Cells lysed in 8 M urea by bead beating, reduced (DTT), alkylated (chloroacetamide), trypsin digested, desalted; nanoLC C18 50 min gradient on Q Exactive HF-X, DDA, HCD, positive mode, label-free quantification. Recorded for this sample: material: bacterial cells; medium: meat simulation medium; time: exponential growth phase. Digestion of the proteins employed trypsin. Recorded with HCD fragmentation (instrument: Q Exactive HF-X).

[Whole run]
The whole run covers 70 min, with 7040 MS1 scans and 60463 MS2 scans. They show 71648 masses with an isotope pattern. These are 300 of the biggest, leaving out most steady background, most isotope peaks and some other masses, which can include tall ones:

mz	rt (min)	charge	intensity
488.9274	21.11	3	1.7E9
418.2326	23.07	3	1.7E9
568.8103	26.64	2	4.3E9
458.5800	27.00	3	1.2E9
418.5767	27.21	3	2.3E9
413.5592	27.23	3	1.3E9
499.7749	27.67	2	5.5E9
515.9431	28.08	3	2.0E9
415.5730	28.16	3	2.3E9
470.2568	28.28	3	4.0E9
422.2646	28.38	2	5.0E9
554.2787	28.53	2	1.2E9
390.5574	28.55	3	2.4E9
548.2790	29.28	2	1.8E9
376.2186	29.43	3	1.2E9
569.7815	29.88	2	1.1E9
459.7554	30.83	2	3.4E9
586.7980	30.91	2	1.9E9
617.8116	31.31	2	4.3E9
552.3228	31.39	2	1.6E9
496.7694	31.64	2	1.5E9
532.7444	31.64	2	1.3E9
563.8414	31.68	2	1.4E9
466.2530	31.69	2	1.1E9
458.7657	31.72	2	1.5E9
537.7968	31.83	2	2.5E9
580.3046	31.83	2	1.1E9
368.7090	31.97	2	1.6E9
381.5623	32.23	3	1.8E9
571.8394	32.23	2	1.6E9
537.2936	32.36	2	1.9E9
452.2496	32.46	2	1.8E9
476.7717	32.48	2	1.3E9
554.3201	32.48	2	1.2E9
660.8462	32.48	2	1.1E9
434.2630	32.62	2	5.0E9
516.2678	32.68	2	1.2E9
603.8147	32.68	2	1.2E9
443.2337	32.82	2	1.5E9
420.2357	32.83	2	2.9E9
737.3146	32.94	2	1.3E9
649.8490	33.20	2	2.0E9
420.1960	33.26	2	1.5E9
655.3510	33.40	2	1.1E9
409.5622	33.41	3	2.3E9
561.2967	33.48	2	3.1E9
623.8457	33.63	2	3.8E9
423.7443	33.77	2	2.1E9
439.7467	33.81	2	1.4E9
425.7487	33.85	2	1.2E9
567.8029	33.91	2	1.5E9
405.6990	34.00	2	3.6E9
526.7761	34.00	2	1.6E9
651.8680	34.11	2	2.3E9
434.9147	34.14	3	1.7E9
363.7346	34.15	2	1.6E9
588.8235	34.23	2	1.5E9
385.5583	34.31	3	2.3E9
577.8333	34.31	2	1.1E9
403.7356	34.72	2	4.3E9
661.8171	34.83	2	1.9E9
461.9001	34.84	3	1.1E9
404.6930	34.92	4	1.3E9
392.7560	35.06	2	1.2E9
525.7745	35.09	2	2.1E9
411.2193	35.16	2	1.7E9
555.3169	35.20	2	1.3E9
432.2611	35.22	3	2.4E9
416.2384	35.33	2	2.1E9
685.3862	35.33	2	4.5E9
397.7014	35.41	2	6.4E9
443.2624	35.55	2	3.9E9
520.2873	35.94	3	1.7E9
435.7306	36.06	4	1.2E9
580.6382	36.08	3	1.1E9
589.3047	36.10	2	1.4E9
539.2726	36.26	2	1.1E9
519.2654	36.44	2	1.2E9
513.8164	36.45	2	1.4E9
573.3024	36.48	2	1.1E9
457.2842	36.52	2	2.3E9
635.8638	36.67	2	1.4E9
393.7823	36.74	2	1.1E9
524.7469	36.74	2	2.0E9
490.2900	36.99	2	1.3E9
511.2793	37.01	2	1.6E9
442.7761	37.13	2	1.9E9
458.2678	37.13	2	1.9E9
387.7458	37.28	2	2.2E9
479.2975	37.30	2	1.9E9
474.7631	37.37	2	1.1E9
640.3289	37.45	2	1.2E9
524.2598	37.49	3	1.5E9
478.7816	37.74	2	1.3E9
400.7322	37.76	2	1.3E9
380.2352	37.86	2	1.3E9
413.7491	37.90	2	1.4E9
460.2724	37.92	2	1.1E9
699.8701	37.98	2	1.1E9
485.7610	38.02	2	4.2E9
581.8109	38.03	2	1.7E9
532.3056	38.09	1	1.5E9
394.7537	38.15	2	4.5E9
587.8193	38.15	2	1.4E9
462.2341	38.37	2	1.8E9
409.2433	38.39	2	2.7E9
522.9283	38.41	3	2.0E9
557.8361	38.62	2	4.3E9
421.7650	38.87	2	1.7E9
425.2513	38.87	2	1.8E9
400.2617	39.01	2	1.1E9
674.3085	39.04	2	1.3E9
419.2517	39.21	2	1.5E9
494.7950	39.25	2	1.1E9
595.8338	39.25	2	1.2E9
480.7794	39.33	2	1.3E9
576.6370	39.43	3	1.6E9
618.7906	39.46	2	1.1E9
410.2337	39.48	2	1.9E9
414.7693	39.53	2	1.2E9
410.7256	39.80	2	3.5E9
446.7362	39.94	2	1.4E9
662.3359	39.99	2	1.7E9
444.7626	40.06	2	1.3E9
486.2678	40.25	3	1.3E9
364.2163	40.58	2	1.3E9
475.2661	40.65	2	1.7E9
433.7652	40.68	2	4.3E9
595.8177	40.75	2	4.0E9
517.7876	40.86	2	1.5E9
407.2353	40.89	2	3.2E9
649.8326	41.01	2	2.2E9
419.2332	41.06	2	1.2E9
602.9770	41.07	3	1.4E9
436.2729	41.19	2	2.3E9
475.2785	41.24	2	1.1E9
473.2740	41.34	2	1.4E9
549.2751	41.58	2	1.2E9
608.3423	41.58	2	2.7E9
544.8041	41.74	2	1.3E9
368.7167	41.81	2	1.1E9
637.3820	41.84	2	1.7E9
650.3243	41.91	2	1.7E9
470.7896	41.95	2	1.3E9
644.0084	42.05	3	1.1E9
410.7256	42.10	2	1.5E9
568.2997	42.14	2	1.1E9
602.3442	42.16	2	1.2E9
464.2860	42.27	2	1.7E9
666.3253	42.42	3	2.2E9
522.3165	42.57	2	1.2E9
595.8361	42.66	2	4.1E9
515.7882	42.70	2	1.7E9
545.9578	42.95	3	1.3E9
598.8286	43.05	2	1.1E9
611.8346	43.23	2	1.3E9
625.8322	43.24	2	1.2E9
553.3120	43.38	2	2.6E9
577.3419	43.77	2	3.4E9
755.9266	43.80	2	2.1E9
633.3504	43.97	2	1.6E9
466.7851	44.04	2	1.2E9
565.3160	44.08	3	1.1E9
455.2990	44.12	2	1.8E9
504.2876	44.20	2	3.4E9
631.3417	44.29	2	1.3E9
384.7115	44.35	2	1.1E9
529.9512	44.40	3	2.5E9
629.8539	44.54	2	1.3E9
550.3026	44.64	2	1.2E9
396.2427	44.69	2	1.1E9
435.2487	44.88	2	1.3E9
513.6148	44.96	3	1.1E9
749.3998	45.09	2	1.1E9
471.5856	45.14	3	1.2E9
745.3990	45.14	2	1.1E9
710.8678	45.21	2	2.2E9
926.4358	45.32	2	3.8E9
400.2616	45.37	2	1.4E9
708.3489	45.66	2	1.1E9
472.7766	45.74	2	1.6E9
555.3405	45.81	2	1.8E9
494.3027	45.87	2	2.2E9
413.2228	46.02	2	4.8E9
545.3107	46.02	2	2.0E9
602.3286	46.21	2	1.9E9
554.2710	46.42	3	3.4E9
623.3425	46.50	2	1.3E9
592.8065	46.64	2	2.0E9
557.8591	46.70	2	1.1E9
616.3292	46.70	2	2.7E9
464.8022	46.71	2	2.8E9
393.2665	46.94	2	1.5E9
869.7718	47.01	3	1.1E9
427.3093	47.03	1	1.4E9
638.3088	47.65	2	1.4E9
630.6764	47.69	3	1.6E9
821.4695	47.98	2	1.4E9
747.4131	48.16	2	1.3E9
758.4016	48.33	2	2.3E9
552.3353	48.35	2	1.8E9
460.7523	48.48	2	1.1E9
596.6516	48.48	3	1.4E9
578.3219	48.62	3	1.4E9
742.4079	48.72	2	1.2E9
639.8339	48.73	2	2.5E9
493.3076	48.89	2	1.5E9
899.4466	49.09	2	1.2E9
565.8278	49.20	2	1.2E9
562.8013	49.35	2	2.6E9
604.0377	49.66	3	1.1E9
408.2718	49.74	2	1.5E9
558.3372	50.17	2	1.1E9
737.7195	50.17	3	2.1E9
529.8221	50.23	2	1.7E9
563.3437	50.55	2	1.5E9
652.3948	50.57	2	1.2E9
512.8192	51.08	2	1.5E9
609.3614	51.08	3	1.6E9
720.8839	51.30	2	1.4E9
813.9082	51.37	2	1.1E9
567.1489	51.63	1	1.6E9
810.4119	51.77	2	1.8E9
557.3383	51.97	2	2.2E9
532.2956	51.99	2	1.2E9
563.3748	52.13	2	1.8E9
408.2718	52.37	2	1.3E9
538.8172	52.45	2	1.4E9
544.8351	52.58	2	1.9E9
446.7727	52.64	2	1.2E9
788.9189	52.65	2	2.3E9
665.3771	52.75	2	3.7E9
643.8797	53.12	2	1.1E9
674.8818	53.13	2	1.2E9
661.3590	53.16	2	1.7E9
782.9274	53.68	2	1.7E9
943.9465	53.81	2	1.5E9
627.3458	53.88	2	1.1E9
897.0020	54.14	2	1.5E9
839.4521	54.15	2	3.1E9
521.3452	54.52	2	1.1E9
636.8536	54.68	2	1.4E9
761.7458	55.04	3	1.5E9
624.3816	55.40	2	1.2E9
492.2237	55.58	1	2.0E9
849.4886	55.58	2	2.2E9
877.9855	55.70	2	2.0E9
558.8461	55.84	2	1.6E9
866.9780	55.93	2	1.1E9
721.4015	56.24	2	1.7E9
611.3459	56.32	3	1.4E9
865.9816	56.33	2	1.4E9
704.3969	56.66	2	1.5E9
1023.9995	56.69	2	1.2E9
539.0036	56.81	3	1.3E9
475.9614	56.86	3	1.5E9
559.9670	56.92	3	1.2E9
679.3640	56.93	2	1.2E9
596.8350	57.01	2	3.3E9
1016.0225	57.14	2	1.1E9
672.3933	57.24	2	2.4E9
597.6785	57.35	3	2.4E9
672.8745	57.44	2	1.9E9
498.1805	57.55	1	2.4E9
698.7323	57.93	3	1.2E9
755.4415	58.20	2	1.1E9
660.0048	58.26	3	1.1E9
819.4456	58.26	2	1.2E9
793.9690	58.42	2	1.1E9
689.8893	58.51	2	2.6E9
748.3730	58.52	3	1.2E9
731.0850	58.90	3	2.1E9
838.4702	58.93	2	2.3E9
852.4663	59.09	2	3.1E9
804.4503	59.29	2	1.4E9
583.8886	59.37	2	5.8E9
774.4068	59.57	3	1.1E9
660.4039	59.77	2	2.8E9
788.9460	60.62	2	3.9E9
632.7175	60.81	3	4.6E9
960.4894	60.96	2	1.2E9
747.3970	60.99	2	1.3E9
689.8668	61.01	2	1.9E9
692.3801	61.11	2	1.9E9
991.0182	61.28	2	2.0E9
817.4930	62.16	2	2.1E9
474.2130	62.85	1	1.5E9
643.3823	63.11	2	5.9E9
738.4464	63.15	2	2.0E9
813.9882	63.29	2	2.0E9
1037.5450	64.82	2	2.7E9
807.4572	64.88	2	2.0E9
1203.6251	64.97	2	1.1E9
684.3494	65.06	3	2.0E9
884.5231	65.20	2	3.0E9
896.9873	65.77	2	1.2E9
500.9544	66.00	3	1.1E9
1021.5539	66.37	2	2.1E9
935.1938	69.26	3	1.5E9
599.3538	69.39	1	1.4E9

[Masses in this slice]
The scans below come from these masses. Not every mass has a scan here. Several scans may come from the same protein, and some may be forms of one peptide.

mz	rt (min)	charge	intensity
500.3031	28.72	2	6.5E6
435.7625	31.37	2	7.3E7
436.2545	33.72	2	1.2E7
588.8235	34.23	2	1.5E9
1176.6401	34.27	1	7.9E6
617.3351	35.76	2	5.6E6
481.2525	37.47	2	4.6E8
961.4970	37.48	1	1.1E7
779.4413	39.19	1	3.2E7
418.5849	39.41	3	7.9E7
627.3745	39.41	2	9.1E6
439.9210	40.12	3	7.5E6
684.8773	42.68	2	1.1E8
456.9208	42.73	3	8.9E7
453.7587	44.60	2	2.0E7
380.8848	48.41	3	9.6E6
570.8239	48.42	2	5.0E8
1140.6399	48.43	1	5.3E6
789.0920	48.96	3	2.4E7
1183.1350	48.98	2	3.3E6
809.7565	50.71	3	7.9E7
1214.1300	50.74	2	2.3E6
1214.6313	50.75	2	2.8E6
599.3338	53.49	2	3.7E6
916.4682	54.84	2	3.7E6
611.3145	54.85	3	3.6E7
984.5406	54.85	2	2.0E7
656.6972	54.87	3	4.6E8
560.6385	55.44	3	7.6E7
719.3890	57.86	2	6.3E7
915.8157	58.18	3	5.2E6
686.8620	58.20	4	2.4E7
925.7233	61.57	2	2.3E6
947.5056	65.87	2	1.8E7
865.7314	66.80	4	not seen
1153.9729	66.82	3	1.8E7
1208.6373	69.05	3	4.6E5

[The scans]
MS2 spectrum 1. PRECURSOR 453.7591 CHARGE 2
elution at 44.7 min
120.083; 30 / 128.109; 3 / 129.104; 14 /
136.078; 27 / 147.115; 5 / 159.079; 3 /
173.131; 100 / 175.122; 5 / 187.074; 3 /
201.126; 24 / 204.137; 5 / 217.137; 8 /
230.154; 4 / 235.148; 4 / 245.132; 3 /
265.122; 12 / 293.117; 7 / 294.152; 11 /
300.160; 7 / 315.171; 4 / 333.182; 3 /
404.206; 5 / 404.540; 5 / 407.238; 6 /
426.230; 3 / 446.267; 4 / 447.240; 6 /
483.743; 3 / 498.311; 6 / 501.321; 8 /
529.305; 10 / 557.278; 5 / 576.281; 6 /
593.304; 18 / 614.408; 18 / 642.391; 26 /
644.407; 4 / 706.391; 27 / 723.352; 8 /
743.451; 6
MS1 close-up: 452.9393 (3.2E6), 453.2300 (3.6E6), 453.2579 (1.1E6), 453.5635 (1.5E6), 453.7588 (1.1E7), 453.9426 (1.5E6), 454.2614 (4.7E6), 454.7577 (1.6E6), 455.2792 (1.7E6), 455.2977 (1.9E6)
Annotation:
129.104 → y1-H2O
147.115 → y1
159.079 → int GE-CO
173.131 → a2
187.074 → int GE
201.126 → b2
230.154 → y2-CH4SO
294.152 → y2
300.160 → int LGE
407.238 → y3
529.305 → y5-CH4SO
576.281 → y5-NH3
593.304 → y5
642.391 → y6-CH4SO
706.391 → y6
Candidate: SILGEIM[Oxidation]K [very strong, 99%]
Source protein: L-lactate dehydrogenase (ldh, A0A2X0QQL6)

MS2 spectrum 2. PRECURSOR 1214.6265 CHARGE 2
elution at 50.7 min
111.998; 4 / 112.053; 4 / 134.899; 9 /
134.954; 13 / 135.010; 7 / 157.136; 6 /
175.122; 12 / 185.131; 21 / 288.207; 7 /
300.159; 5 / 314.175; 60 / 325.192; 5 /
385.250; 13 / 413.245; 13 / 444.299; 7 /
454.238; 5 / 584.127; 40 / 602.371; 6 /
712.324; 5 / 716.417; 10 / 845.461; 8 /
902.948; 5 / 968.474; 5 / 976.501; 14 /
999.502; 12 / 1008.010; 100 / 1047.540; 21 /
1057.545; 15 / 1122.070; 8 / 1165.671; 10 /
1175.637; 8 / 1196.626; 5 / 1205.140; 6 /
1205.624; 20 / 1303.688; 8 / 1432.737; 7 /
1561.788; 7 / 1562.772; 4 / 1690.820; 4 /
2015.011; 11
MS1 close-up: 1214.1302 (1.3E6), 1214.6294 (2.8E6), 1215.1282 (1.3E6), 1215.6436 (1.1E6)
Annotation:
157.136 → a2
175.122 → y1
185.131 → b2
288.207 → y2
300.159 → int AEV
314.175 → b3
325.192 → int PLN
385.250 → a4
413.245 → b4
444.299 → y4
454.238 → int PLNE
602.371 → y6
712.324 → int PLNEEE
716.417 → y7
845.461 → y8
902.948 → y16++
976.501 → y9
999.502 → y18-NH3++
1008.010 → y18++
1047.540 → y10
1057.545 → y19++
1122.070 → y20++
1175.637 → y11
1205.624 → prec-NH3++
1303.688 → y12
1432.737 → y13
1561.788 → y14
1690.820 → y15
2015.011 → y18
Candidate: IAEVPLNEEEQKAMENSAGVLR via the M+1 peak [very strong, 99%]
Source protein: L-lactate dehydrogenase (ldh, A0A2X0QQL6)

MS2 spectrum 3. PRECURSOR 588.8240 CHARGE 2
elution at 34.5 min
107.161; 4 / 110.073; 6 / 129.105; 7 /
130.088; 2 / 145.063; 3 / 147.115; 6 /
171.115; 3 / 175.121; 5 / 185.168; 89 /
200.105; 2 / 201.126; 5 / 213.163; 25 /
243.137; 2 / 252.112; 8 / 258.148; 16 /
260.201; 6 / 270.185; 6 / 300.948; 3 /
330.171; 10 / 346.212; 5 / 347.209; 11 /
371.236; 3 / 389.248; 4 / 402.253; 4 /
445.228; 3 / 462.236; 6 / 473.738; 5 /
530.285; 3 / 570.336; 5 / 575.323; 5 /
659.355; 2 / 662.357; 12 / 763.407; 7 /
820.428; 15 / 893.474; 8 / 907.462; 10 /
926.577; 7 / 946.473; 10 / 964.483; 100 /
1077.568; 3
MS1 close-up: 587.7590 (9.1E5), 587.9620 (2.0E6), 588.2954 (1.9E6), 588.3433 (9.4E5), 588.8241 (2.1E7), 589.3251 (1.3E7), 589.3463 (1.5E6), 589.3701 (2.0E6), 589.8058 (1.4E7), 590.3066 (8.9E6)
Annotation:
145.063 → int GS
171.115 → int IG
175.121 → y1
185.168 → a2
201.126 → int SL
213.163 → b2
258.148 → int IGS
270.185 → b3
330.171 → int LDT
347.209 → y3
445.228 → y9-H2O++
462.236 → y4
473.738 → y10-H2O++
530.285 → y11-H2O++
575.323 → y5
662.357 → y6
763.407 → y7
820.428 → y8
907.462 → y9
946.473 → y10-H2O
964.483 → y10
1077.568 → y11
Candidate: VIGSGTSLDTAR [very strong, 99%]
Source protein: L-lactate dehydrogenase (ldh, A0A2X0QQL6)

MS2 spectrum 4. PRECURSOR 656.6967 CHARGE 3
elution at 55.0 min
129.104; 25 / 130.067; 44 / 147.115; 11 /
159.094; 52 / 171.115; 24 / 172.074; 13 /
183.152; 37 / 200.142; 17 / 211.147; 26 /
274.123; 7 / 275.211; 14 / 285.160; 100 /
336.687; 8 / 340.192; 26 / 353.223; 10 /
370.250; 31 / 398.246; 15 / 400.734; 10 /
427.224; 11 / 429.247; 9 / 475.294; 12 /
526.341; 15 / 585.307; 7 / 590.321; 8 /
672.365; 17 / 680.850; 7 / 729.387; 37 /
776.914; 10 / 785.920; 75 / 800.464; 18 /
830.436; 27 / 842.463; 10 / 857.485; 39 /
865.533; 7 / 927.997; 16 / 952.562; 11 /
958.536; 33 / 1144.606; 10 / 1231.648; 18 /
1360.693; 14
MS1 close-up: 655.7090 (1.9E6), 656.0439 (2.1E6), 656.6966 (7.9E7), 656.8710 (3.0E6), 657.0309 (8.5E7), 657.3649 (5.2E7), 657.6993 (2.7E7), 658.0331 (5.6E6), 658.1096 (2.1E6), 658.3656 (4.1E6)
Annotation:
129.104 → y1-H2O
147.115 → y1
159.094 → immonium W
171.115 → b2
172.074 → int GN
183.152 → int LP-CO
211.147 → int LP
274.123 → int SW
275.211 → y2
285.160 → b3
340.192 → int PIE
370.250 → a4
398.246 → b4
400.734 → y7++
427.224 → int PIES
429.247 → y8++
475.294 → y4
590.321 → y5
680.850 → y12++
776.914 → y14-H2O++
785.920 → y14++
800.464 → y7
842.463 → y15++
857.485 → y8
927.997 → y17++
958.536 → y9
1144.606 → y10
1231.648 → y11
1360.693 → y12
Candidate: IGNLPIESWTGPLDAEKK [very strong, 99%]
Source protein: L-lactate dehydrogenase (ldh, A0A2X0QQL6)

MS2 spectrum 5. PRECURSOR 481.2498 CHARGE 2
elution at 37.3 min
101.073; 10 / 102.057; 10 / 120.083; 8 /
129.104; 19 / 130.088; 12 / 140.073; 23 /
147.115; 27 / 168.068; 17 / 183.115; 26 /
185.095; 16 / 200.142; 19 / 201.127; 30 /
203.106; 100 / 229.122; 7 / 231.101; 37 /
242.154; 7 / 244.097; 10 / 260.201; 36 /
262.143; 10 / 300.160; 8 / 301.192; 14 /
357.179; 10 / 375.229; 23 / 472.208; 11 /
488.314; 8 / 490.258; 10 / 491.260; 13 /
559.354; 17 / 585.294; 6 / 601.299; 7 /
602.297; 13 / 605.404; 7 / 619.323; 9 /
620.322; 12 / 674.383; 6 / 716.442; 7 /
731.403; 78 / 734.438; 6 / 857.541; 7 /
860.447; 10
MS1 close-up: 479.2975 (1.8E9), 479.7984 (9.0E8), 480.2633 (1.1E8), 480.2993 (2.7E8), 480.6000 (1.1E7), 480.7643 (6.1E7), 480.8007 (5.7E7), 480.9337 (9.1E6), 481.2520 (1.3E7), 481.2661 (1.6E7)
Annotation:
102.057 → immonium E
129.104 → y1-H2O
130.088 → y1-NH3
147.115 → y1
201.127 → int LD-CO
203.106 → a2
229.122 → int LD
231.101 → b2
244.097 → int GDA
260.201 → y2
300.160 → int DAL
357.179 → int GDAL
375.229 → y3
488.314 → y4
559.354 → y5
674.383 → y6
731.403 → y7
860.447 → y8
Candidate: TEGDALDLK [strong, 90%]
Source protein: L-lactate dehydrogenase (ldh, A0A2X0QQL6)

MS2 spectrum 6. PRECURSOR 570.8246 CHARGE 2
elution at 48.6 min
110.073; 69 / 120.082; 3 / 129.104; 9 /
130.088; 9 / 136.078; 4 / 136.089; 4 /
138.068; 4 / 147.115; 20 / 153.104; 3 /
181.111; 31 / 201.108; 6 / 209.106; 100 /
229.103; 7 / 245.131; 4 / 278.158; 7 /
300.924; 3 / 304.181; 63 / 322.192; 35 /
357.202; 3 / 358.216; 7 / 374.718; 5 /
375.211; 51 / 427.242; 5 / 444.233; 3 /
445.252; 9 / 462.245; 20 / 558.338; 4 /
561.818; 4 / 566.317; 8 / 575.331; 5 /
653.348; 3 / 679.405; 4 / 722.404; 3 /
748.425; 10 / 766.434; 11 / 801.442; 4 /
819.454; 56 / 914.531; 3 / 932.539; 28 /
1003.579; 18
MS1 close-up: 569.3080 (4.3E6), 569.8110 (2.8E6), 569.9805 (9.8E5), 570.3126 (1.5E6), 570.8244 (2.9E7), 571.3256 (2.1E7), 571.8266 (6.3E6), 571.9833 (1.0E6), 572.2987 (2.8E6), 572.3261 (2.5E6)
Annotation:
110.073 → immonium H
120.082 → immonium F
129.104 → y1-H2O
130.088 → y1-NH3
147.115 → y1
181.111 → a2
201.108 → int PM-CO
209.106 → b2
229.103 → int PM
245.131 → int PF
278.158 → y2
304.181 → b3-H2O
322.192 → b3
357.202 → y3-H2O
358.216 → int LPF
374.718 → b7-H2O++
375.211 → y3
444.233 → y4-H2O
445.252 → int PFLS
462.245 → y4
561.818 → prec-H2O++
566.317 → b5
575.331 → y5
679.405 → b6
722.404 → y6
748.425 → b7-H2O
766.434 → b7
801.442 → y7-H2O
819.454 → y7
914.531 → y8-H2O
932.539 → y8
1003.579 → y9
Candidate: HALPFLSPMK [very strong, 99%]
Source protein: L-lactate dehydrogenase (ldh, A0A2X0QQL6)

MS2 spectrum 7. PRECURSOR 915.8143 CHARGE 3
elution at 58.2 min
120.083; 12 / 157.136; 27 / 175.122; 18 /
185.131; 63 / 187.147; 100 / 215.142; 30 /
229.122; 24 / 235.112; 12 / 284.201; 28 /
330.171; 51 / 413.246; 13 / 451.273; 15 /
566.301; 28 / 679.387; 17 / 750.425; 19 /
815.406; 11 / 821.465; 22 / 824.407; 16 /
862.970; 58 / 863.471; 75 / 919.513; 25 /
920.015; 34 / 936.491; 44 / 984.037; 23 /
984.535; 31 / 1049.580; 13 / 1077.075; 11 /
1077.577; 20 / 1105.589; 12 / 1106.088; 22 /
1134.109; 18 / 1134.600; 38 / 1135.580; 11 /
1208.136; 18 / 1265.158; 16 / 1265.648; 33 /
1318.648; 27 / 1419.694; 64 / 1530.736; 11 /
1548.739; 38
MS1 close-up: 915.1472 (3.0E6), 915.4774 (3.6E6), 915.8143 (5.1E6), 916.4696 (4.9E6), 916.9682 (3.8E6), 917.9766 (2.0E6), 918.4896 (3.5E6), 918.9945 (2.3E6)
Annotation:
120.083 → immonium F
175.122 → y1
187.147 → a2
215.142 → b2
330.171 → b3
862.970 → y15++
863.471 → y15++ iso1
919.513 → y16++
920.015 → y16++ iso1
984.037 → y17++
984.535 → y17++ iso1
1077.075 → y18++
1077.577 → y18++ iso1
1105.589 → y19++
1106.088 → y19++ iso1
1134.109 → y20++
1265.158 → y22++
Candidate: TIDFGGWELPVQFSGIKEEHQAVR via the M+2 peak [strong, 90%]
Source protein: Aminomethyltransferase (gcvT, A0A2X0S375)

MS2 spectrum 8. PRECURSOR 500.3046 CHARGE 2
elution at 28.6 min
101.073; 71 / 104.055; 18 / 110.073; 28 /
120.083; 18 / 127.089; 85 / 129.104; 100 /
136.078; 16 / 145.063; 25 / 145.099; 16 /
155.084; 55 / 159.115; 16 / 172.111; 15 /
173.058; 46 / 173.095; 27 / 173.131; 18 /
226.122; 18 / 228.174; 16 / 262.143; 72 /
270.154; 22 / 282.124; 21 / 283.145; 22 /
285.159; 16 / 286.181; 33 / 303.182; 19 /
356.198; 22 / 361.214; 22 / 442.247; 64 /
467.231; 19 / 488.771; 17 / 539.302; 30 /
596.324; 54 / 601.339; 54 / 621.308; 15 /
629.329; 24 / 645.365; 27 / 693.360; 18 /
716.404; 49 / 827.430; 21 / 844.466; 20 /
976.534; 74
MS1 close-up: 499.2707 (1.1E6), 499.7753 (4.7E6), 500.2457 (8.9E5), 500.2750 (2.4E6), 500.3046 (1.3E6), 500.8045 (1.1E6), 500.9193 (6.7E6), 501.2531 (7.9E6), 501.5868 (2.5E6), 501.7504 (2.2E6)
Annotation: none made
Candidate: unassigned

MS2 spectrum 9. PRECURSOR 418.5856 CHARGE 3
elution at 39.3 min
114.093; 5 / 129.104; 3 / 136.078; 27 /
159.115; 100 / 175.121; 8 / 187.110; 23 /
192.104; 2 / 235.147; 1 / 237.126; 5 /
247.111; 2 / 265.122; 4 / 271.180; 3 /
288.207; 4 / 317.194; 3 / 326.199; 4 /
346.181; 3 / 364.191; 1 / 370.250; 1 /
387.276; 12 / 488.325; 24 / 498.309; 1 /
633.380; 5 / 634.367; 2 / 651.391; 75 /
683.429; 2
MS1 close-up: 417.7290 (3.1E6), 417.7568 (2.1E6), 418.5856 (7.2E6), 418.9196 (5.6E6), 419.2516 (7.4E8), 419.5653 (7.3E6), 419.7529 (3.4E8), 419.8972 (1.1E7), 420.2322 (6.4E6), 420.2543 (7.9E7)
Annotation:
175.121 → y1
683.429 → y7
Candidate: LDDVKPIGLGAR [weak, 60%] or anything else [weak, 40%]
Source protein: Aminomethyltransferase (gcvT, A0A2X0S375), if the peptide is right

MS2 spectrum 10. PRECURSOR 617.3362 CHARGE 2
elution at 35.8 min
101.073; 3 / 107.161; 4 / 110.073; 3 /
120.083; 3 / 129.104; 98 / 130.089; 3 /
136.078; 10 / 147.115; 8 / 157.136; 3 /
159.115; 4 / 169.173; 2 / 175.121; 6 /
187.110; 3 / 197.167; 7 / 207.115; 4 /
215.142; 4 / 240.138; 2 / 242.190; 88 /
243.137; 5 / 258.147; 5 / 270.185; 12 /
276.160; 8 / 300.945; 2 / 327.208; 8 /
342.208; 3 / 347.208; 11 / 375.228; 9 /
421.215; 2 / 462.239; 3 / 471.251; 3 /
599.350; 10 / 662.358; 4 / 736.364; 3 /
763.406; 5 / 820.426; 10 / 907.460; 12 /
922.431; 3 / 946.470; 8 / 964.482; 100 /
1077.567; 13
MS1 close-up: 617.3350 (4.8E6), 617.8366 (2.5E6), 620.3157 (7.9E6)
Compared with scan 3, this peptide measures about 57.02 Da heavier. The peaks in common include scan 3's y3, y4, y6, y7, y8, y9, y10 and y11. Moved by the same mass: that scan's b2 to 270.185, b3 to 327.208.
Annotation:
129.104 → a1
175.121 → y1
240.138 → int IGS-H2O
242.190 → a2
258.147 → int IGS
270.185 → b2
327.208 → b3
347.208 → y3
462.239 → y4
662.358 → y6
763.406 → y7
820.426 → y8
907.460 → y9
946.470 → y10-H2O
964.482 → y10
1077.567 → y11
Candidate: [Carbamidomethyl]-VIGSGTSLDTAR [strong, 85%] or anything else [very weak, 15%]
Source protein: L-lactate dehydrogenase (ldh, A0A2X0QQL6)

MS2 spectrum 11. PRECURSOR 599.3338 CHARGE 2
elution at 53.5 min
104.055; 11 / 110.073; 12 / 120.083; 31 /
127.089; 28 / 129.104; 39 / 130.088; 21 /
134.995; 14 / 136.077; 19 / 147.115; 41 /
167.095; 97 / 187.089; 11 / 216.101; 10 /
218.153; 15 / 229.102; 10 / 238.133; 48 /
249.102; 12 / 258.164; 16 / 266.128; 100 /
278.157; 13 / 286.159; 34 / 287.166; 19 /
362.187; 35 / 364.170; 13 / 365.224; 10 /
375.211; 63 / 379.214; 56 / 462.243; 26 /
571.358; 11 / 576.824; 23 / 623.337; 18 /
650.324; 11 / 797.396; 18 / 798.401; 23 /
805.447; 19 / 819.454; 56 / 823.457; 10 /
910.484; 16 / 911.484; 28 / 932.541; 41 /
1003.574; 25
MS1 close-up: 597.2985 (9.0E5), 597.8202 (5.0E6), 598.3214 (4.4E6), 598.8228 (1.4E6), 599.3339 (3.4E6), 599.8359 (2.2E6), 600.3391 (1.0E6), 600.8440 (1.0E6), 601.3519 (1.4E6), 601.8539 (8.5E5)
Annotation:
104.055 → immonium M
110.073 → immonium H
120.083 → immonium F
129.104 → y1-H2O
130.088 → y1-NH3
147.115 → y1
167.095 → a1
229.102 → int PM
238.133 → a2
266.128 → b2
278.157 → y2
375.211 → y3
379.214 → b3
462.243 → y4
623.337 → b5
805.447 → b7-H2O
819.454 → y7
823.457 → b7
932.541 → y8
1003.574 → y9
Candidate: [Carbamidomethyl]-HALPFLSPMK [weak, 45%] or H[Carbamidomethyl]ALPFLSPMK [weak, 45%]
Localization is not certain.
Source protein: L-lactate dehydrogenase (ldh, A0A2X0QQL6)

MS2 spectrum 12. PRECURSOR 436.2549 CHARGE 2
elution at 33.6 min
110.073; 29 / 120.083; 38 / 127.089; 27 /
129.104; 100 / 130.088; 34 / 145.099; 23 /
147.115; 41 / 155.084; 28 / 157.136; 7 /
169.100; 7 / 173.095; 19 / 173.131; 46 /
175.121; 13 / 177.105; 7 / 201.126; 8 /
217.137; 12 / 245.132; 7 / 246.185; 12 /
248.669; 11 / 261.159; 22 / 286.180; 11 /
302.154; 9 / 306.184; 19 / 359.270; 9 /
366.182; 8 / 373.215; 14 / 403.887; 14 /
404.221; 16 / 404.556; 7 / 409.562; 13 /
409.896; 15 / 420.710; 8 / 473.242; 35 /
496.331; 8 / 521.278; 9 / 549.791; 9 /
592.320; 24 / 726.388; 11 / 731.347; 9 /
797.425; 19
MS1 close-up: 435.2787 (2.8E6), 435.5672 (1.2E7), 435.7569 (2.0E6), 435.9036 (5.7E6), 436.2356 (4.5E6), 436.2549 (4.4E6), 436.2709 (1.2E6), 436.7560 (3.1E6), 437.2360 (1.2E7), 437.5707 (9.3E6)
Annotation:
129.104 → y1-H2O
130.088 → y1-NH3
145.099 → a2
147.115 → y1
155.084 → b2-H2O
173.095 → b2
261.159 → y2
286.180 → b3
473.242 → y4
Candidate: TAIIPN[Deamidated]NK [strong, 90%] or TAIIPNN[Deamidated]K [very weak, 10%]
Localization is not certain.
Source protein: L-lactate dehydrogenase (ldh, A0A2X0QQL6)

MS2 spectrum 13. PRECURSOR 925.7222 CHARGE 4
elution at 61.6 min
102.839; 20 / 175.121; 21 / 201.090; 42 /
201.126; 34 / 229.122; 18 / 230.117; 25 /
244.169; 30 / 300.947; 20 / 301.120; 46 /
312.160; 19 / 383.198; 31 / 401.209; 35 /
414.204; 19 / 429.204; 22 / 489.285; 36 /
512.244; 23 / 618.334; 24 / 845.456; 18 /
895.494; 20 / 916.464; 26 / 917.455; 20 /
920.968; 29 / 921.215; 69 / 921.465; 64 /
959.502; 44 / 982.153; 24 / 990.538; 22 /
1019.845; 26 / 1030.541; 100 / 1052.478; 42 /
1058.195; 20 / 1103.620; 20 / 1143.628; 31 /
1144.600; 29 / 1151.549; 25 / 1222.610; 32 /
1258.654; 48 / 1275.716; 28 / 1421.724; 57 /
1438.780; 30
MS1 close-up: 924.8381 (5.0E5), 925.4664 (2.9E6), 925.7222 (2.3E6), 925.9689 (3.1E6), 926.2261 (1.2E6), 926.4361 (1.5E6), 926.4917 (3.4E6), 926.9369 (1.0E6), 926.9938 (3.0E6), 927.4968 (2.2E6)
Annotation:
175.121 → y1
230.117 → b2
312.160 → b3-NH3
383.198 → b4-NH3
401.209 → int TVAE
489.285 → y4
512.244 → b5-NH3
920.968 → prec-H2O++++
921.215 → prec-NH3++++
921.465 → prec-NH3++++ iso1
982.153 → y27+++
1019.845 → y28+++
Candidate: QTVAELIDVEAGSVHGYVLGEHGDSEFIAWSNIR via the M+1 peak [weak, 55%] or anything else [weak, 45%]
Source protein: L-lactate dehydrogenase (ldh, A0A2X0QQL6), if the peptide is right

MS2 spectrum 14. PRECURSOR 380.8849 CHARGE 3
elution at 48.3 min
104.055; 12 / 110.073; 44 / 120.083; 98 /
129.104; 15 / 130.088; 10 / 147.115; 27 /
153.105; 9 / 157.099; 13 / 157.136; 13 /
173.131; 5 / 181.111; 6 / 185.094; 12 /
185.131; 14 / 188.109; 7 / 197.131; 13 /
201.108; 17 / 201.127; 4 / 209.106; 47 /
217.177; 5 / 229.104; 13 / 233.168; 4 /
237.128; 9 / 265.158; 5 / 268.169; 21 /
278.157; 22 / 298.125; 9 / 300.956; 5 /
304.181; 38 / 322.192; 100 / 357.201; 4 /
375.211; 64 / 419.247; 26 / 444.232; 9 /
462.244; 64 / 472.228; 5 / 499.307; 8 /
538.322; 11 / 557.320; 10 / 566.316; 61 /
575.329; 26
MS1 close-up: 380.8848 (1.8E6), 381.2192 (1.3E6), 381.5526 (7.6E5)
Same neutral mass as scan 6, at another charge and at about the same time. The peaks in common include that scan's b2, b3, b5, y1, y2, y3, y4 and y5.
Annotation:
104.055 → immonium M
110.073 → immonium H
120.083 → immonium F
129.104 → y1-H2O
130.088 → y1-NH3
147.115 → y1
157.099 → int SP-CO
157.136 → int AL-CO
173.131 → int LS-CO
181.111 → a2
185.094 → int SP
185.131 → int AL
188.109 → y3++
201.108 → int PM-CO
201.127 → int LS
209.106 → b2
229.104 → int PM
278.157 → y2
304.181 → b3-H2O
322.192 → b3
357.201 → y3-H2O
375.211 → y3
419.247 → b4
444.232 → y4-H2O
462.244 → y4
538.322 → a5
557.320 → y5-H2O
566.316 → b5
575.329 → y5
Candidate: HALPFLSPMK [very strong, 99%]
Source protein: L-lactate dehydrogenase (ldh, A0A2X0QQL6)

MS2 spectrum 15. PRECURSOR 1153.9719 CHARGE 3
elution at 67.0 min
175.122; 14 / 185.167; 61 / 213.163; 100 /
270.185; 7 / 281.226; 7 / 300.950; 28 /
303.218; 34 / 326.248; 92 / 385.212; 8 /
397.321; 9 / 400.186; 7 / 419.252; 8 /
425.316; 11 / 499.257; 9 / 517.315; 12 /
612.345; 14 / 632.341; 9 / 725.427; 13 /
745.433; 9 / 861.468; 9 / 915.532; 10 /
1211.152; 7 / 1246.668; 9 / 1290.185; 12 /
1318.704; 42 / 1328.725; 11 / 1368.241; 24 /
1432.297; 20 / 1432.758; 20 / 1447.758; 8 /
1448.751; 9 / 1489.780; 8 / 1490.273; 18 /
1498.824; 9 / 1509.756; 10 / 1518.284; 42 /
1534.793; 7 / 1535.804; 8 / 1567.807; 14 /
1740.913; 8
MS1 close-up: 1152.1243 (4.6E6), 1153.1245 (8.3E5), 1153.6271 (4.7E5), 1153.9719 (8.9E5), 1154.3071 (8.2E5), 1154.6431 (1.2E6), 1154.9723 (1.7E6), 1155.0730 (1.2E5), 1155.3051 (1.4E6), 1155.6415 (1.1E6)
Annotation:
175.122 → y1
185.167 → a2
213.163 → b2
270.185 → int LVG
303.218 → y2
326.248 → b3
385.212 → int LVGD
397.321 → a4
425.316 → b4
517.315 → y4
632.341 → y5
725.427 → b8
745.433 → y6
915.532 → y8
1211.152 → y22++
1246.668 → y23++
1290.185 → y24++
1318.704 → y25++
1328.725 → y12
1368.241 → y26++
1489.780 → y29++
1490.273 → y29++ iso1
1498.824 → y14
1509.756 → y30-NH3++
1518.284 → y30++
1567.807 → y31++
1740.913 → y16
Candidate: VILVGDGAVGSAYAFSLVNQGIGNELGIIDVDKR [very strong, 99%]
Source protein: L-lactate dehydrogenase (ldh, A0A2X0QQL6)

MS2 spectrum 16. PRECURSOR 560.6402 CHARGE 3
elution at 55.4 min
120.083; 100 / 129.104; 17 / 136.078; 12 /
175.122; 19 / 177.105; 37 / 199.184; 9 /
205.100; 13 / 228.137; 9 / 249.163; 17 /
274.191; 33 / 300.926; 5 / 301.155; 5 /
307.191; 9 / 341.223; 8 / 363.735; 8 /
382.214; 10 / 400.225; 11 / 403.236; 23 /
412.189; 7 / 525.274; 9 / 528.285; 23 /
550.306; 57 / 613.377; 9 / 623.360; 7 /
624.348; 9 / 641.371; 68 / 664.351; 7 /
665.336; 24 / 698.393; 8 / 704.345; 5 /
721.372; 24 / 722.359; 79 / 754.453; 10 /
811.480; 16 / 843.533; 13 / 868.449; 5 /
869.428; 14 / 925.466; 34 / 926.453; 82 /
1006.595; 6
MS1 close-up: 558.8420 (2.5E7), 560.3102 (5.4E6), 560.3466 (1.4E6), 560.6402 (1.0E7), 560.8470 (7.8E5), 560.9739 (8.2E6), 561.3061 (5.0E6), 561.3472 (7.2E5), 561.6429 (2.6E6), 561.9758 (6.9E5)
Annotation: none made
Candidate: not identified

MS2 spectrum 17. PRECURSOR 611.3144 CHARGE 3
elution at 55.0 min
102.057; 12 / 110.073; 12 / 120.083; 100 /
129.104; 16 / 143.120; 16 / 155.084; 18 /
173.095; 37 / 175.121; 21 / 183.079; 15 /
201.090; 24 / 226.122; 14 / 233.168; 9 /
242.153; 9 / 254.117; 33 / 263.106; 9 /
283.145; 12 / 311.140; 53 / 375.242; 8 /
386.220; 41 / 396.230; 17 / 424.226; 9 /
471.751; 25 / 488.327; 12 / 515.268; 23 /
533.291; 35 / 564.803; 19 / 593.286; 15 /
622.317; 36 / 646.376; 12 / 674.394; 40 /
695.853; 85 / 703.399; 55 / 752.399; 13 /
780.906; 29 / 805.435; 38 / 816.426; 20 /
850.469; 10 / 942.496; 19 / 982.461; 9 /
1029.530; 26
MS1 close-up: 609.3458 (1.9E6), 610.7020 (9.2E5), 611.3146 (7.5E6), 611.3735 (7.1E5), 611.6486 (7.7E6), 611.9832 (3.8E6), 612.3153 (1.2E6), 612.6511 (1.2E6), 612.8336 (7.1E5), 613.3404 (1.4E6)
Annotation:
102.057 → a1
110.073 → immonium H
120.083 → immonium F
173.095 → a2
175.121 → y1
183.079 → b2-H2O
201.090 → b2
242.153 → int AGL
254.117 → b3-H2O
263.106 → int FD
311.140 → b4-H2O
375.242 → y3
424.226 → b5-H2O
471.751 → y8++
488.327 → y4
515.268 → y9++
564.803 → y10++
622.317 → y11++
674.394 → y6
695.853 → y12++
752.399 → y13++
780.906 → y14++
805.435 → y7
816.426 → y15++
942.496 → y8
1029.530 → y9
Candidate: EAAGLFDVSHMGEITVR [very strong, 99%]
Source protein: Aminomethyltransferase (gcvT, A0A2X0S375)

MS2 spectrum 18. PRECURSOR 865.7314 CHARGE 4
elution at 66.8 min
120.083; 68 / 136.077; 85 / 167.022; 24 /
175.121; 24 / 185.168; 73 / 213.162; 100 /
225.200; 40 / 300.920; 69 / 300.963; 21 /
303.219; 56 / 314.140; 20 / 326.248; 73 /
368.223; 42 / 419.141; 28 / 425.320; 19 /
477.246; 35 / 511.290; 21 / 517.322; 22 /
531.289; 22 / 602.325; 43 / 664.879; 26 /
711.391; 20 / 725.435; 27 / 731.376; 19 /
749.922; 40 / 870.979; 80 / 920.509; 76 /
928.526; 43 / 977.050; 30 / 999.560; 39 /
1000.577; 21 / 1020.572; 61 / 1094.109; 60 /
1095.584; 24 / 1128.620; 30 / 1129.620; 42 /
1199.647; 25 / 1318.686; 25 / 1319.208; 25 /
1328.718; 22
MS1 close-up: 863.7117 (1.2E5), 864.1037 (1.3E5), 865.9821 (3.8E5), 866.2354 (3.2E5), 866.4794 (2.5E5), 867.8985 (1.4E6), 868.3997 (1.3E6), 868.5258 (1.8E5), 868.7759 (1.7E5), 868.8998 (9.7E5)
Same neutral mass as scan 15, in a different charge state and at about the same time. Recurring here: scan 15's b3, b4, b8, y1, y2, y4, y12 and y25++.
Annotation:
120.083 → immonium F
136.077 → immonium Y
175.121 → y1
185.168 → a2
213.162 → b2
303.219 → y2
326.248 → b3
425.320 → b4
517.322 → y4
664.879 → y12++
725.435 → b8
749.922 → y14++
870.979 → y16++
920.509 → y17++
977.050 → y18++
1020.572 → y19++
1094.109 → y20++
1129.620 → y21++
1318.686 → y25++
1328.718 → y12
Candidate: VILVGDGAVGSAYAFSLVNQGIGNELGIIDVDKR [strong, 90%]
Source protein: L-lactate dehydrogenase (ldh, A0A2X0QQL6)

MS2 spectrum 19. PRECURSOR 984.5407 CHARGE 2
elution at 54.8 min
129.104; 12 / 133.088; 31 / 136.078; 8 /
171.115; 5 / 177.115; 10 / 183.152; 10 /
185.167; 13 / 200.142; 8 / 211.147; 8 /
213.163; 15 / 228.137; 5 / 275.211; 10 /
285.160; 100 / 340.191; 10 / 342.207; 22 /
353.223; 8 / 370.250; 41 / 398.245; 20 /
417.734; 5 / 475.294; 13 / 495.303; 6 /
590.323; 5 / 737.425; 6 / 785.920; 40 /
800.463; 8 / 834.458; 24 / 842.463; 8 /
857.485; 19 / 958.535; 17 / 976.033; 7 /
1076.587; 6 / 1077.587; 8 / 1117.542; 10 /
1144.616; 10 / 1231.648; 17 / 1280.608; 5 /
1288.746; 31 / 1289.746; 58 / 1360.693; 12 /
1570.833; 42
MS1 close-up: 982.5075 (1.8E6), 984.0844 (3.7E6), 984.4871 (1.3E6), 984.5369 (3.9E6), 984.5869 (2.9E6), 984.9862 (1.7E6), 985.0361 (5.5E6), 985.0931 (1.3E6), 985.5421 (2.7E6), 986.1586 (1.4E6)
The same neutral mass as scan 4, in a different charge state and at about the same time. Shared peaks include scan 4's y7, y8, y9, y10, y11, y12, y14++ and y15++.
Annotation:
129.104 → y1-H2O
171.115 → b2
183.152 → int LP-CO
200.142 → int NL-CO
211.147 → int LP
228.137 → int NL
275.211 → y2
285.160 → b3
340.191 → int PIE
370.250 → a4
398.245 → b4
475.294 → y4
495.303 → b5
590.323 → y5
737.425 → b7
785.920 → y14++
800.463 → y7
842.463 → y15++
857.485 → y8
958.535 → y9
976.033 → prec-NH3++
1144.616 → y10
1231.648 → y11
1360.693 → y12
1570.833 → y14
Candidate: IGNLPIESWTGPLDAEKK [very strong, 99%]
Source protein: L-lactate dehydrogenase (ldh, A0A2X0QQL6)

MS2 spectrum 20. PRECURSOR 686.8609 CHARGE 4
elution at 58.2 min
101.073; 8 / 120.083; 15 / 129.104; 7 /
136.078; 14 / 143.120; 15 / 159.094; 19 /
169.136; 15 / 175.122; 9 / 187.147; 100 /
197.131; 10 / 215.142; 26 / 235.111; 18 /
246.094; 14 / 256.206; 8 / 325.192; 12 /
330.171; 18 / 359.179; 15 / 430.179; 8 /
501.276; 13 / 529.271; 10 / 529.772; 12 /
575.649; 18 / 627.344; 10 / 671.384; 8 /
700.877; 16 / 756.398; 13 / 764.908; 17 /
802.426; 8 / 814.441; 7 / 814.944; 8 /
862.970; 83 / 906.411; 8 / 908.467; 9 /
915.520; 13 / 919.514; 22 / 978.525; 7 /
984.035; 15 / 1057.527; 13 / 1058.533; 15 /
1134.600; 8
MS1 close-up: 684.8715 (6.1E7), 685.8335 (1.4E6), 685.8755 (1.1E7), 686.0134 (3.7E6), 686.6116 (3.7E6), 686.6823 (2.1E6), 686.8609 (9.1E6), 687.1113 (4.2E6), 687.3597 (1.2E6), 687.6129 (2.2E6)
Annotation:
101.073 → immonium Q
120.083 → immonium F
159.094 → immonium W
175.122 → y1
187.147 → a2
197.131 → b2-H2O
215.142 → b2
235.111 → int FS
325.192 → int PVQ
330.171 → b3
430.179 → int GGWE
575.649 → y15+++
627.344 → y11++
700.877 → y12++
756.398 → y20+++
764.908 → y13++
814.441 → y14++
814.944 → y14++ iso1
862.970 → y15++
906.411 → b8
919.514 → y16++
978.525 → y8-H2O
984.035 → y17++
1058.533 → b19-H2O++
Candidate: TIDFGGWELPVQFSGIKEEHQAVR via the M+1 peak [strong, 90%]
Source protein: Aminomethyltransferase (gcvT, A0A2X0S375)

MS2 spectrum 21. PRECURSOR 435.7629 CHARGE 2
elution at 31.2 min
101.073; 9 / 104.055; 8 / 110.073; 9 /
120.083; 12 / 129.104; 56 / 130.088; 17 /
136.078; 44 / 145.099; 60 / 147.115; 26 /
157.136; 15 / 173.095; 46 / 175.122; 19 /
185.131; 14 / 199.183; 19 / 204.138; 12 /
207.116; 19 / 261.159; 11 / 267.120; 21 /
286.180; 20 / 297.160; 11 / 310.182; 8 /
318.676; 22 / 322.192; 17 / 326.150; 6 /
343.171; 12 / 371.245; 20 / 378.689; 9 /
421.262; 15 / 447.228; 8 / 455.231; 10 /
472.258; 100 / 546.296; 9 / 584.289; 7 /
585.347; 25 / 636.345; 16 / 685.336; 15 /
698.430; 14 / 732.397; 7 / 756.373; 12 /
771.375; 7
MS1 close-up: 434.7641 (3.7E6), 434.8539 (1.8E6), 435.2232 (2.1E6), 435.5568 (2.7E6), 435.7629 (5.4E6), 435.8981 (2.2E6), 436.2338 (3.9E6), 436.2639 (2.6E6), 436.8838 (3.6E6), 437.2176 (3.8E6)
Compared with scan 12, this peptide measures about 0.98 Da lighter. The peaks in common include that scan's b2, b3, y1 and y2. Moved by the same mass: scan 12's y4 to 472.258.
Annotation:
129.104 → y1-H2O
130.088 → y1-NH3
145.099 → a2
147.115 → y1
157.136 → int AI-CO
173.095 → b2
185.131 → int AI
261.159 → y2
286.180 → b3
326.150 → int PNN
455.231 → y4-NH3
472.258 → y4
585.347 → y5
698.430 → y6
Candidate: TAIIPNNK [very strong, 99%]
Source protein: L-lactate dehydrogenase (ldh, A0A2X0QQL6)

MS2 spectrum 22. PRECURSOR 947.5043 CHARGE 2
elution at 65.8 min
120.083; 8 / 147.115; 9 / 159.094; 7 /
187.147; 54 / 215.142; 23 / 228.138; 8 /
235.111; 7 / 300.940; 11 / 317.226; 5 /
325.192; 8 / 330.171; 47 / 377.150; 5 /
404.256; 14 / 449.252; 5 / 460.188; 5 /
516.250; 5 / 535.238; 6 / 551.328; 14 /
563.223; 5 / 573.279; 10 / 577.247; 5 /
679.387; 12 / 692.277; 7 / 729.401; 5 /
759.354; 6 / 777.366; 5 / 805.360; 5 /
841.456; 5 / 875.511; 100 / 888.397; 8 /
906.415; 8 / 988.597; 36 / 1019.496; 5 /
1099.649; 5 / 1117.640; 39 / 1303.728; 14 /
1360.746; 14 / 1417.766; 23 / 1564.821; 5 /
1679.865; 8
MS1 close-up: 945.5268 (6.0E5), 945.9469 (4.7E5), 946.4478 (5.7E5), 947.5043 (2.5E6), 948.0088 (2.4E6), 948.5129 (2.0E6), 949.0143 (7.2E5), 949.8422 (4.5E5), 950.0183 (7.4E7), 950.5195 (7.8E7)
Annotation:
120.083 → immonium F
147.115 → y1
159.094 → immonium W
187.147 → a2
215.142 → b2
228.138 → int VQ
235.111 → int FS
317.226 → y3
325.192 → int PVQ
330.171 → b3
377.150 → int DFGG
404.256 → y4
516.250 → b5-H2O
551.328 → y5
573.279 → b6-H2O
679.387 → y6
759.354 → b7-H2O
777.366 → b7
875.511 → y8
888.397 → b8-H2O
906.415 → b8
988.597 → y9
1019.496 → b9
1117.640 → y10
1303.728 → y11
1360.746 → y12
1417.766 → y13
1679.865 → y15
Candidate: TIDFGGWELPVQFSGIK [very strong, 99%]
Source protein: Aminomethyltransferase (gcvT, A0A2X0S375)

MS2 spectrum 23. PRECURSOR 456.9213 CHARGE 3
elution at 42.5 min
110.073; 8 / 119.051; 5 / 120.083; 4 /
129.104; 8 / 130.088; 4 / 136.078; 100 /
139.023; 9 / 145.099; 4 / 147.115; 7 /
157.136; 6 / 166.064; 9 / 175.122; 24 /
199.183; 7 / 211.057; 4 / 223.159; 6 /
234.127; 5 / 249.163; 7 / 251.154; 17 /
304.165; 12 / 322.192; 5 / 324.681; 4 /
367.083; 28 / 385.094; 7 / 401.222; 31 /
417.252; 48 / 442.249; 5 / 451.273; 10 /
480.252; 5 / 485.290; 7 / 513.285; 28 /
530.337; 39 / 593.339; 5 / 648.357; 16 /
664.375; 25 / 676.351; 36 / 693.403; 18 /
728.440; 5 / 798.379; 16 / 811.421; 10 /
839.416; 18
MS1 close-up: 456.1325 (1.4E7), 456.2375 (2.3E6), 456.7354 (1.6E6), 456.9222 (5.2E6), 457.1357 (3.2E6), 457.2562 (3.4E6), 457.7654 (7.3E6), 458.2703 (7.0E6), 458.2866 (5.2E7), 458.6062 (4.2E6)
Annotation:
120.083 → b2-NH3++
136.078 → immonium Y
175.122 → y1
304.165 → y2
417.252 → y3
442.249 → b4
485.290 → a5
513.285 → b5
530.337 → y4
648.357 → a6
676.351 → b6
693.403 → y5
811.421 → a7
839.416 → b7
Candidate: VRDAAYYIIER [very strong, 99%]
Source protein: L-lactate dehydrogenase (ldh, A0A2X0QQL6)

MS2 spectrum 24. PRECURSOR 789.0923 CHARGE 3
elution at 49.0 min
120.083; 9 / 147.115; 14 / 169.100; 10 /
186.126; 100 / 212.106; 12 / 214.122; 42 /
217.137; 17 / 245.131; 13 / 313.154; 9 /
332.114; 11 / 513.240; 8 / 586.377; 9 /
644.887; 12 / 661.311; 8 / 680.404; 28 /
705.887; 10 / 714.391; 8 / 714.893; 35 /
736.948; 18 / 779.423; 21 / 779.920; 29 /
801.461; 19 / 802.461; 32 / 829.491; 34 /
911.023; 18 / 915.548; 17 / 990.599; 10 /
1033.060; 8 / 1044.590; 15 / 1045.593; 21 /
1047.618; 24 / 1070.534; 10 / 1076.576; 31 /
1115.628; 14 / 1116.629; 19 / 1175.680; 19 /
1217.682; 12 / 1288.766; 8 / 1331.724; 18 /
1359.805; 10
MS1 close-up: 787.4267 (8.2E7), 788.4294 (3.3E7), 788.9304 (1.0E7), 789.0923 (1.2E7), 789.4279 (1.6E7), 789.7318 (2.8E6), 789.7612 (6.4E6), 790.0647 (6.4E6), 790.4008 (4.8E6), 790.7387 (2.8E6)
Annotation:
186.126 → a2
214.122 → b2
332.114 → int SDE
586.377 → y5
644.887 → y12++
680.404 → y13++
736.948 → y14++
829.491 → y16++
911.023 → y17++
990.599 → y9
1033.060 → y19++
1047.618 → y10
1076.576 → y20++
1175.680 → y11
1288.766 → y12
1359.805 → y13
Candidate: NVSDEYGQIAIQGPHAVAIVQR [very strong, 99%]
Source protein: Aminomethyltransferase (gcvT, A0A2X0S375)

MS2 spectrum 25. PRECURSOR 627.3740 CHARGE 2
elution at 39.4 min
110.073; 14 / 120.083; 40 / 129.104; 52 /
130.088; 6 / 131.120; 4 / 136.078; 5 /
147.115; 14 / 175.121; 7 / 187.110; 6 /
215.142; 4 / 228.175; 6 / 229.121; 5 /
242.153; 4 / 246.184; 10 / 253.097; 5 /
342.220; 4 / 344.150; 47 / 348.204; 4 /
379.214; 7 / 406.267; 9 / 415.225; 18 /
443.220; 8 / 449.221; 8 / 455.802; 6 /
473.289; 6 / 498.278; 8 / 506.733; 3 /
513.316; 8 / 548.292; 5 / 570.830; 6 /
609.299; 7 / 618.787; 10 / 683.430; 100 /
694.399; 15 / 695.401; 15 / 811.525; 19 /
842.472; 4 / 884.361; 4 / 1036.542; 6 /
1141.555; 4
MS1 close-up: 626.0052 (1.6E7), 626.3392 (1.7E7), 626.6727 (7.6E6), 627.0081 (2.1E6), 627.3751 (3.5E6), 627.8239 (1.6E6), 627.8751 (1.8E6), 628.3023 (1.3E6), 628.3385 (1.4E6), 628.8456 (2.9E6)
Annotation:
175.121 → y1
228.175 → int VK
229.121 → b2
242.153 → int LGA
342.220 → y7++
344.150 → b3
406.267 → y8++
415.225 → a4
443.220 → b4
455.802 → y9++
473.289 → y5
513.316 → y10++
570.830 → y11++
683.430 → y7
811.525 → y8
Candidate: LDDVKPIGLGAR [very strong, 99%]
Source protein: Aminomethyltransferase (gcvT, A0A2X0S375)

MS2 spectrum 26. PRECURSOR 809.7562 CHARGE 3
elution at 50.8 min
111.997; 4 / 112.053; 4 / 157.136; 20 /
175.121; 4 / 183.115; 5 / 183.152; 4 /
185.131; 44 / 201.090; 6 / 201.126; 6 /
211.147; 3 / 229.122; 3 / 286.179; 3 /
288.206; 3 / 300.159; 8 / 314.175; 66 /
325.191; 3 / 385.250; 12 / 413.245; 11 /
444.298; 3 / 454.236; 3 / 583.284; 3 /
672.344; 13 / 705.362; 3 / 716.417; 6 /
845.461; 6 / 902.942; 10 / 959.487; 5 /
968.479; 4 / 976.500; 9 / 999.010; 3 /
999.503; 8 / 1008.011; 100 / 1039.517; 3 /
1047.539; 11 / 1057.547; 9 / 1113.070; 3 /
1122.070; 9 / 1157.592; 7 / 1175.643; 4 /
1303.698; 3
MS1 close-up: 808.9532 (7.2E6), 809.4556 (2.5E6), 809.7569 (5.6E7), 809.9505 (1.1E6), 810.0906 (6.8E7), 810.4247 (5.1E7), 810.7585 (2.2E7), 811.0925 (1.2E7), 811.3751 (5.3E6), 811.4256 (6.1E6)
Annotation:
157.136 → a2
175.121 → y1
183.152 → int PL-CO
185.131 → b2
201.090 → int AE
201.126 → int EV-CO
211.147 → int PL
229.122 → int EV
286.179 → a3
288.206 → y2
300.159 → int AEV
314.175 → b3
325.191 → int PLN
385.250 → a4
413.245 → b4
444.298 → y4
454.236 → int PLNE
583.284 → int PLNEE
705.362 → y19+++
716.417 → y7
845.461 → y8
902.942 → y16++
959.487 → y17++
976.500 → y9
999.010 → y18-H2O++
999.503 → y18-NH3++
1008.011 → y18++
1047.539 → y10
1057.547 → y19++
1113.070 → y20-H2O++
1122.070 → y20++
1157.592 → y21++
1175.643 → y11
1303.698 → y12
Candidate: IAEVPLNEEEQKAMENSAGVLR [very strong, 99%]
Source protein: L-lactate dehydrogenase (ldh, A0A2X0QQL6)

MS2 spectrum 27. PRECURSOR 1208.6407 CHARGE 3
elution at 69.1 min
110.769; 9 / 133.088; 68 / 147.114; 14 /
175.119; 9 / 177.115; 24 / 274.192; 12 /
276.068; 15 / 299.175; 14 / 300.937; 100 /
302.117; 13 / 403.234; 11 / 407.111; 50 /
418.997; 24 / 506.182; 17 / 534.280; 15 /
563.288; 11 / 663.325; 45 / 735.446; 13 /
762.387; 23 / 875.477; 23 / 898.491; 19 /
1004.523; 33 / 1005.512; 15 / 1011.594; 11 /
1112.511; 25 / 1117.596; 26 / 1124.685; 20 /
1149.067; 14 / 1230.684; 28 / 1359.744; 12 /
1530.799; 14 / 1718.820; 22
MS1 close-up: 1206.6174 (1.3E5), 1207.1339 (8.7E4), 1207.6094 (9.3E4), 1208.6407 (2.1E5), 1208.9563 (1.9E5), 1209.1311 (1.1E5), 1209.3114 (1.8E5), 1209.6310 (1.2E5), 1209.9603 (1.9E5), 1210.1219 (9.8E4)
Annotation:
175.119 → y1
274.192 → y2
403.234 → y3
534.280 → y4
663.325 → y5
762.387 → y6
875.477 → y7
1004.523 → y8
1117.596 → y9
1230.684 → y10
1359.744 → y11
1718.820 → y14
Candidate: QVGVDYLVVFLN[Deamidated]KTDLVDDEELIELVEMEVR via the M+1 peak [weak, 45%] or QVGVDYLVVFLNKTDLVDDEELIELVEMEVR via the M+2 peak [weak, 40%] or Q[Deamidated]VGVDYLVVFLNKTDLVDDEELIELVEMEVR via the M+1 peak [very weak, 5%]
Deamidation and a 13C precursor both add about 1 Da.
Source protein: Elongation factor Tu (tuf, A0AB35FZS1, Leuconostoc gelidum)

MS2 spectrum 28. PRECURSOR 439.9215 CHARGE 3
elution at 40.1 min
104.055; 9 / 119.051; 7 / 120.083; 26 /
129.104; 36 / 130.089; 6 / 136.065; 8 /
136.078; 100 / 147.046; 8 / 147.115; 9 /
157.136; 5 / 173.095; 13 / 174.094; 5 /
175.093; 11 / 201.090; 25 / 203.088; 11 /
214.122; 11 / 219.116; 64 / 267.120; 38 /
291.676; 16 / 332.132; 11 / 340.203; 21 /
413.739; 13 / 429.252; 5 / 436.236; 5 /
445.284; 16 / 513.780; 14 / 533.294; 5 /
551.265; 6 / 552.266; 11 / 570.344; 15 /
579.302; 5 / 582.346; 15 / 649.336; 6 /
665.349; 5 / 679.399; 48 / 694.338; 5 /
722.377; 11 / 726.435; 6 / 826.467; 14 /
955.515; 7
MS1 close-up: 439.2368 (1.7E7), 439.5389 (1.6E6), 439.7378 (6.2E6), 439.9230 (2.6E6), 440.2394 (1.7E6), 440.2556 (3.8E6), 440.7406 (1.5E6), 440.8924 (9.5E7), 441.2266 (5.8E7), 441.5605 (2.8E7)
Annotation:
136.078 → immonium Y
340.203 → b4-H2O
429.252 → b5
436.236 → y9-H2O++
570.344 → y6
649.336 → b7
726.435 → y8
Candidate: KGATAYGVAS[Dehydrated]ALAR [very weak, 35%] or anything else [moderate, 65%]
Source protein: L-lactate dehydrogenase (ldh, A0A2X0QQL6), if the peptide is right

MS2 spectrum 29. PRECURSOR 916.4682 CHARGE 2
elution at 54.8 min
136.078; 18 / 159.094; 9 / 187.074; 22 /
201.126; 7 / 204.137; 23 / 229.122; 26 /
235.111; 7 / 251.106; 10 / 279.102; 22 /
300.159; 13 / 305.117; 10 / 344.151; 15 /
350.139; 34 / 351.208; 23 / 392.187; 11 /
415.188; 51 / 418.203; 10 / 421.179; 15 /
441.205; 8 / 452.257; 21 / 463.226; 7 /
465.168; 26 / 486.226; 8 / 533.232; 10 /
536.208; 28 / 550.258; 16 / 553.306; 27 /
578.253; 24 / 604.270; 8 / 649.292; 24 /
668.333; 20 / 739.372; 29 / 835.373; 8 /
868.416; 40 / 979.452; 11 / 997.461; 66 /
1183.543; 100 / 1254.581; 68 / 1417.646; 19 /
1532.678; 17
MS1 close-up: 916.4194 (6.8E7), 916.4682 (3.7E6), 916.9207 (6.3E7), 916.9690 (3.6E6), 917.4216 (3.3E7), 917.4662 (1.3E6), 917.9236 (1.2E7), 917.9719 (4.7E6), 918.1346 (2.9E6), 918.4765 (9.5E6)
Annotation:
463.226 → y8-NH3++
Candidate: EAAGLFDVSHMGEITVR [weak, 60%] or HRNGGDVYVVGC[Carbamidomethyl]TNVGK [very weak, 5%] or anything else [very weak, 35%]
More than one sequence is compatible with the scan.
Source protein: Aminomethyltransferase (gcvT, A0A2X0S375), if the peptide is right

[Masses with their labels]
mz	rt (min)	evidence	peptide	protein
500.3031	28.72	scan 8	unknown	-
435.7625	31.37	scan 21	TAIIPNNK	ldh
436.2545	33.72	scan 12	TAIIPN[Deamidated]NK (site uncertain)	ldh
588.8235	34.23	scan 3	VIGSGTSLDTAR	ldh
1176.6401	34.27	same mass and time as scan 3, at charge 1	VIGSGTSLDTAR	ldh
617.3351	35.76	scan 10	[Carbamidomethyl]-VIGSGTSLDTAR	ldh
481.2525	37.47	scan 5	TEGDALDLK	ldh
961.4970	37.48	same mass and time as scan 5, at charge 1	TEGDALDLK	ldh
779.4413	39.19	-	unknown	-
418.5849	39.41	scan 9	LDDVKPIGLGAR (uncertain)	gcvT, if the peptide is right
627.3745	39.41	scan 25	LDDVKPIGLGAR	gcvT
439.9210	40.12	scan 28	KGATAYGVAS[Dehydrated]ALAR (only a guess)	ldh, if the peptide is right
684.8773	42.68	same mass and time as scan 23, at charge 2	VRDAAYYIIER	ldh
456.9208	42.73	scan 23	VRDAAYYIIER	ldh
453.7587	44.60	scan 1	SILGEIM[Oxidation]K	ldh
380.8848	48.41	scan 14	HALPFLSPMK	ldh
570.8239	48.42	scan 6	HALPFLSPMK	ldh
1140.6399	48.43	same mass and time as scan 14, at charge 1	HALPFLSPMK	ldh
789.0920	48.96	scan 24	NVSDEYGQIAIQGPHAVAIVQR	gcvT
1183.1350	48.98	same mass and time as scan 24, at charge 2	NVSDEYGQIAIQGPHAVAIVQR	gcvT
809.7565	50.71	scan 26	IAEVPLNEEEQKAMENSAGVLR	ldh
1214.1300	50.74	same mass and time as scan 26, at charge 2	IAEVPLNEEEQKAMENSAGVLR	ldh
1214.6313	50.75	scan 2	IAEVPLNEEEQKAMENSAGVLR via the M+1 peak	ldh
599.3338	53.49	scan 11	[Carbamidomethyl]-HALPFLSPMK (site uncertain)	ldh
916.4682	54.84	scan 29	EAAGLFDVSHMGEITVR (uncertain)	gcvT, if the peptide is right
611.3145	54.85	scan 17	EAAGLFDVSHMGEITVR	gcvT
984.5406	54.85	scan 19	IGNLPIESWTGPLDAEKK	ldh
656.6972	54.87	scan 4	IGNLPIESWTGPLDAEKK	ldh
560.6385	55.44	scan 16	unknown	-
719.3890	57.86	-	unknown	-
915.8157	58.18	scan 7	TIDFGGWELPVQFSGIKEEHQAVR via the M+2 peak	gcvT
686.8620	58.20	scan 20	TIDFGGWELPVQFSGIKEEHQAVR via the M+1 peak	gcvT
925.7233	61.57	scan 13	QTVAELIDVEAGSVHGYVLGEHGDSEFIAWSNIR via the M+1 peak (uncertain)	ldh, if the peptide is right
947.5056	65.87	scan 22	TIDFGGWELPVQFSGIK	gcvT
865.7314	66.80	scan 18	VILVGDGAVGSAYAFSLVNQGIGNELGIIDVDKR	ldh
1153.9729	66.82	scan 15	VILVGDGAVGSAYAFSLVNQGIGNELGIIDVDKR	ldh
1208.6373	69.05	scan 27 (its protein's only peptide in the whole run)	QVGVDYLVVFLN[Deamidated]KTDLVDDEELIELVEMEVR via the M+1 peak (uncertain)	tuf (rests on one peptide)

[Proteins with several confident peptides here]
- Scans 1, 2, 3, 4, 5, 6, 10, 11, 12, 14, 15, 18, 19, 21, 23 and 26: 9 peptides of L-lactate dehydrogenase (ldh, A0A2X0QQL6). These scans cover residues 2-9, 11-44, 46-64, 106-113, 145-156, 193-210, 217-227 and 286-307 of its 321 residues. Scans 13 and 28 may belong here too.
- Scans 7, 17, 20, 22, 24 and 25: 5 peptides of Aminomethyltransferase (gcvT, A0A2X0S375). These scans cover residues 20-60, 139-160 and 217-228 of its 363 residues. Scans 9 and 29 may belong here too.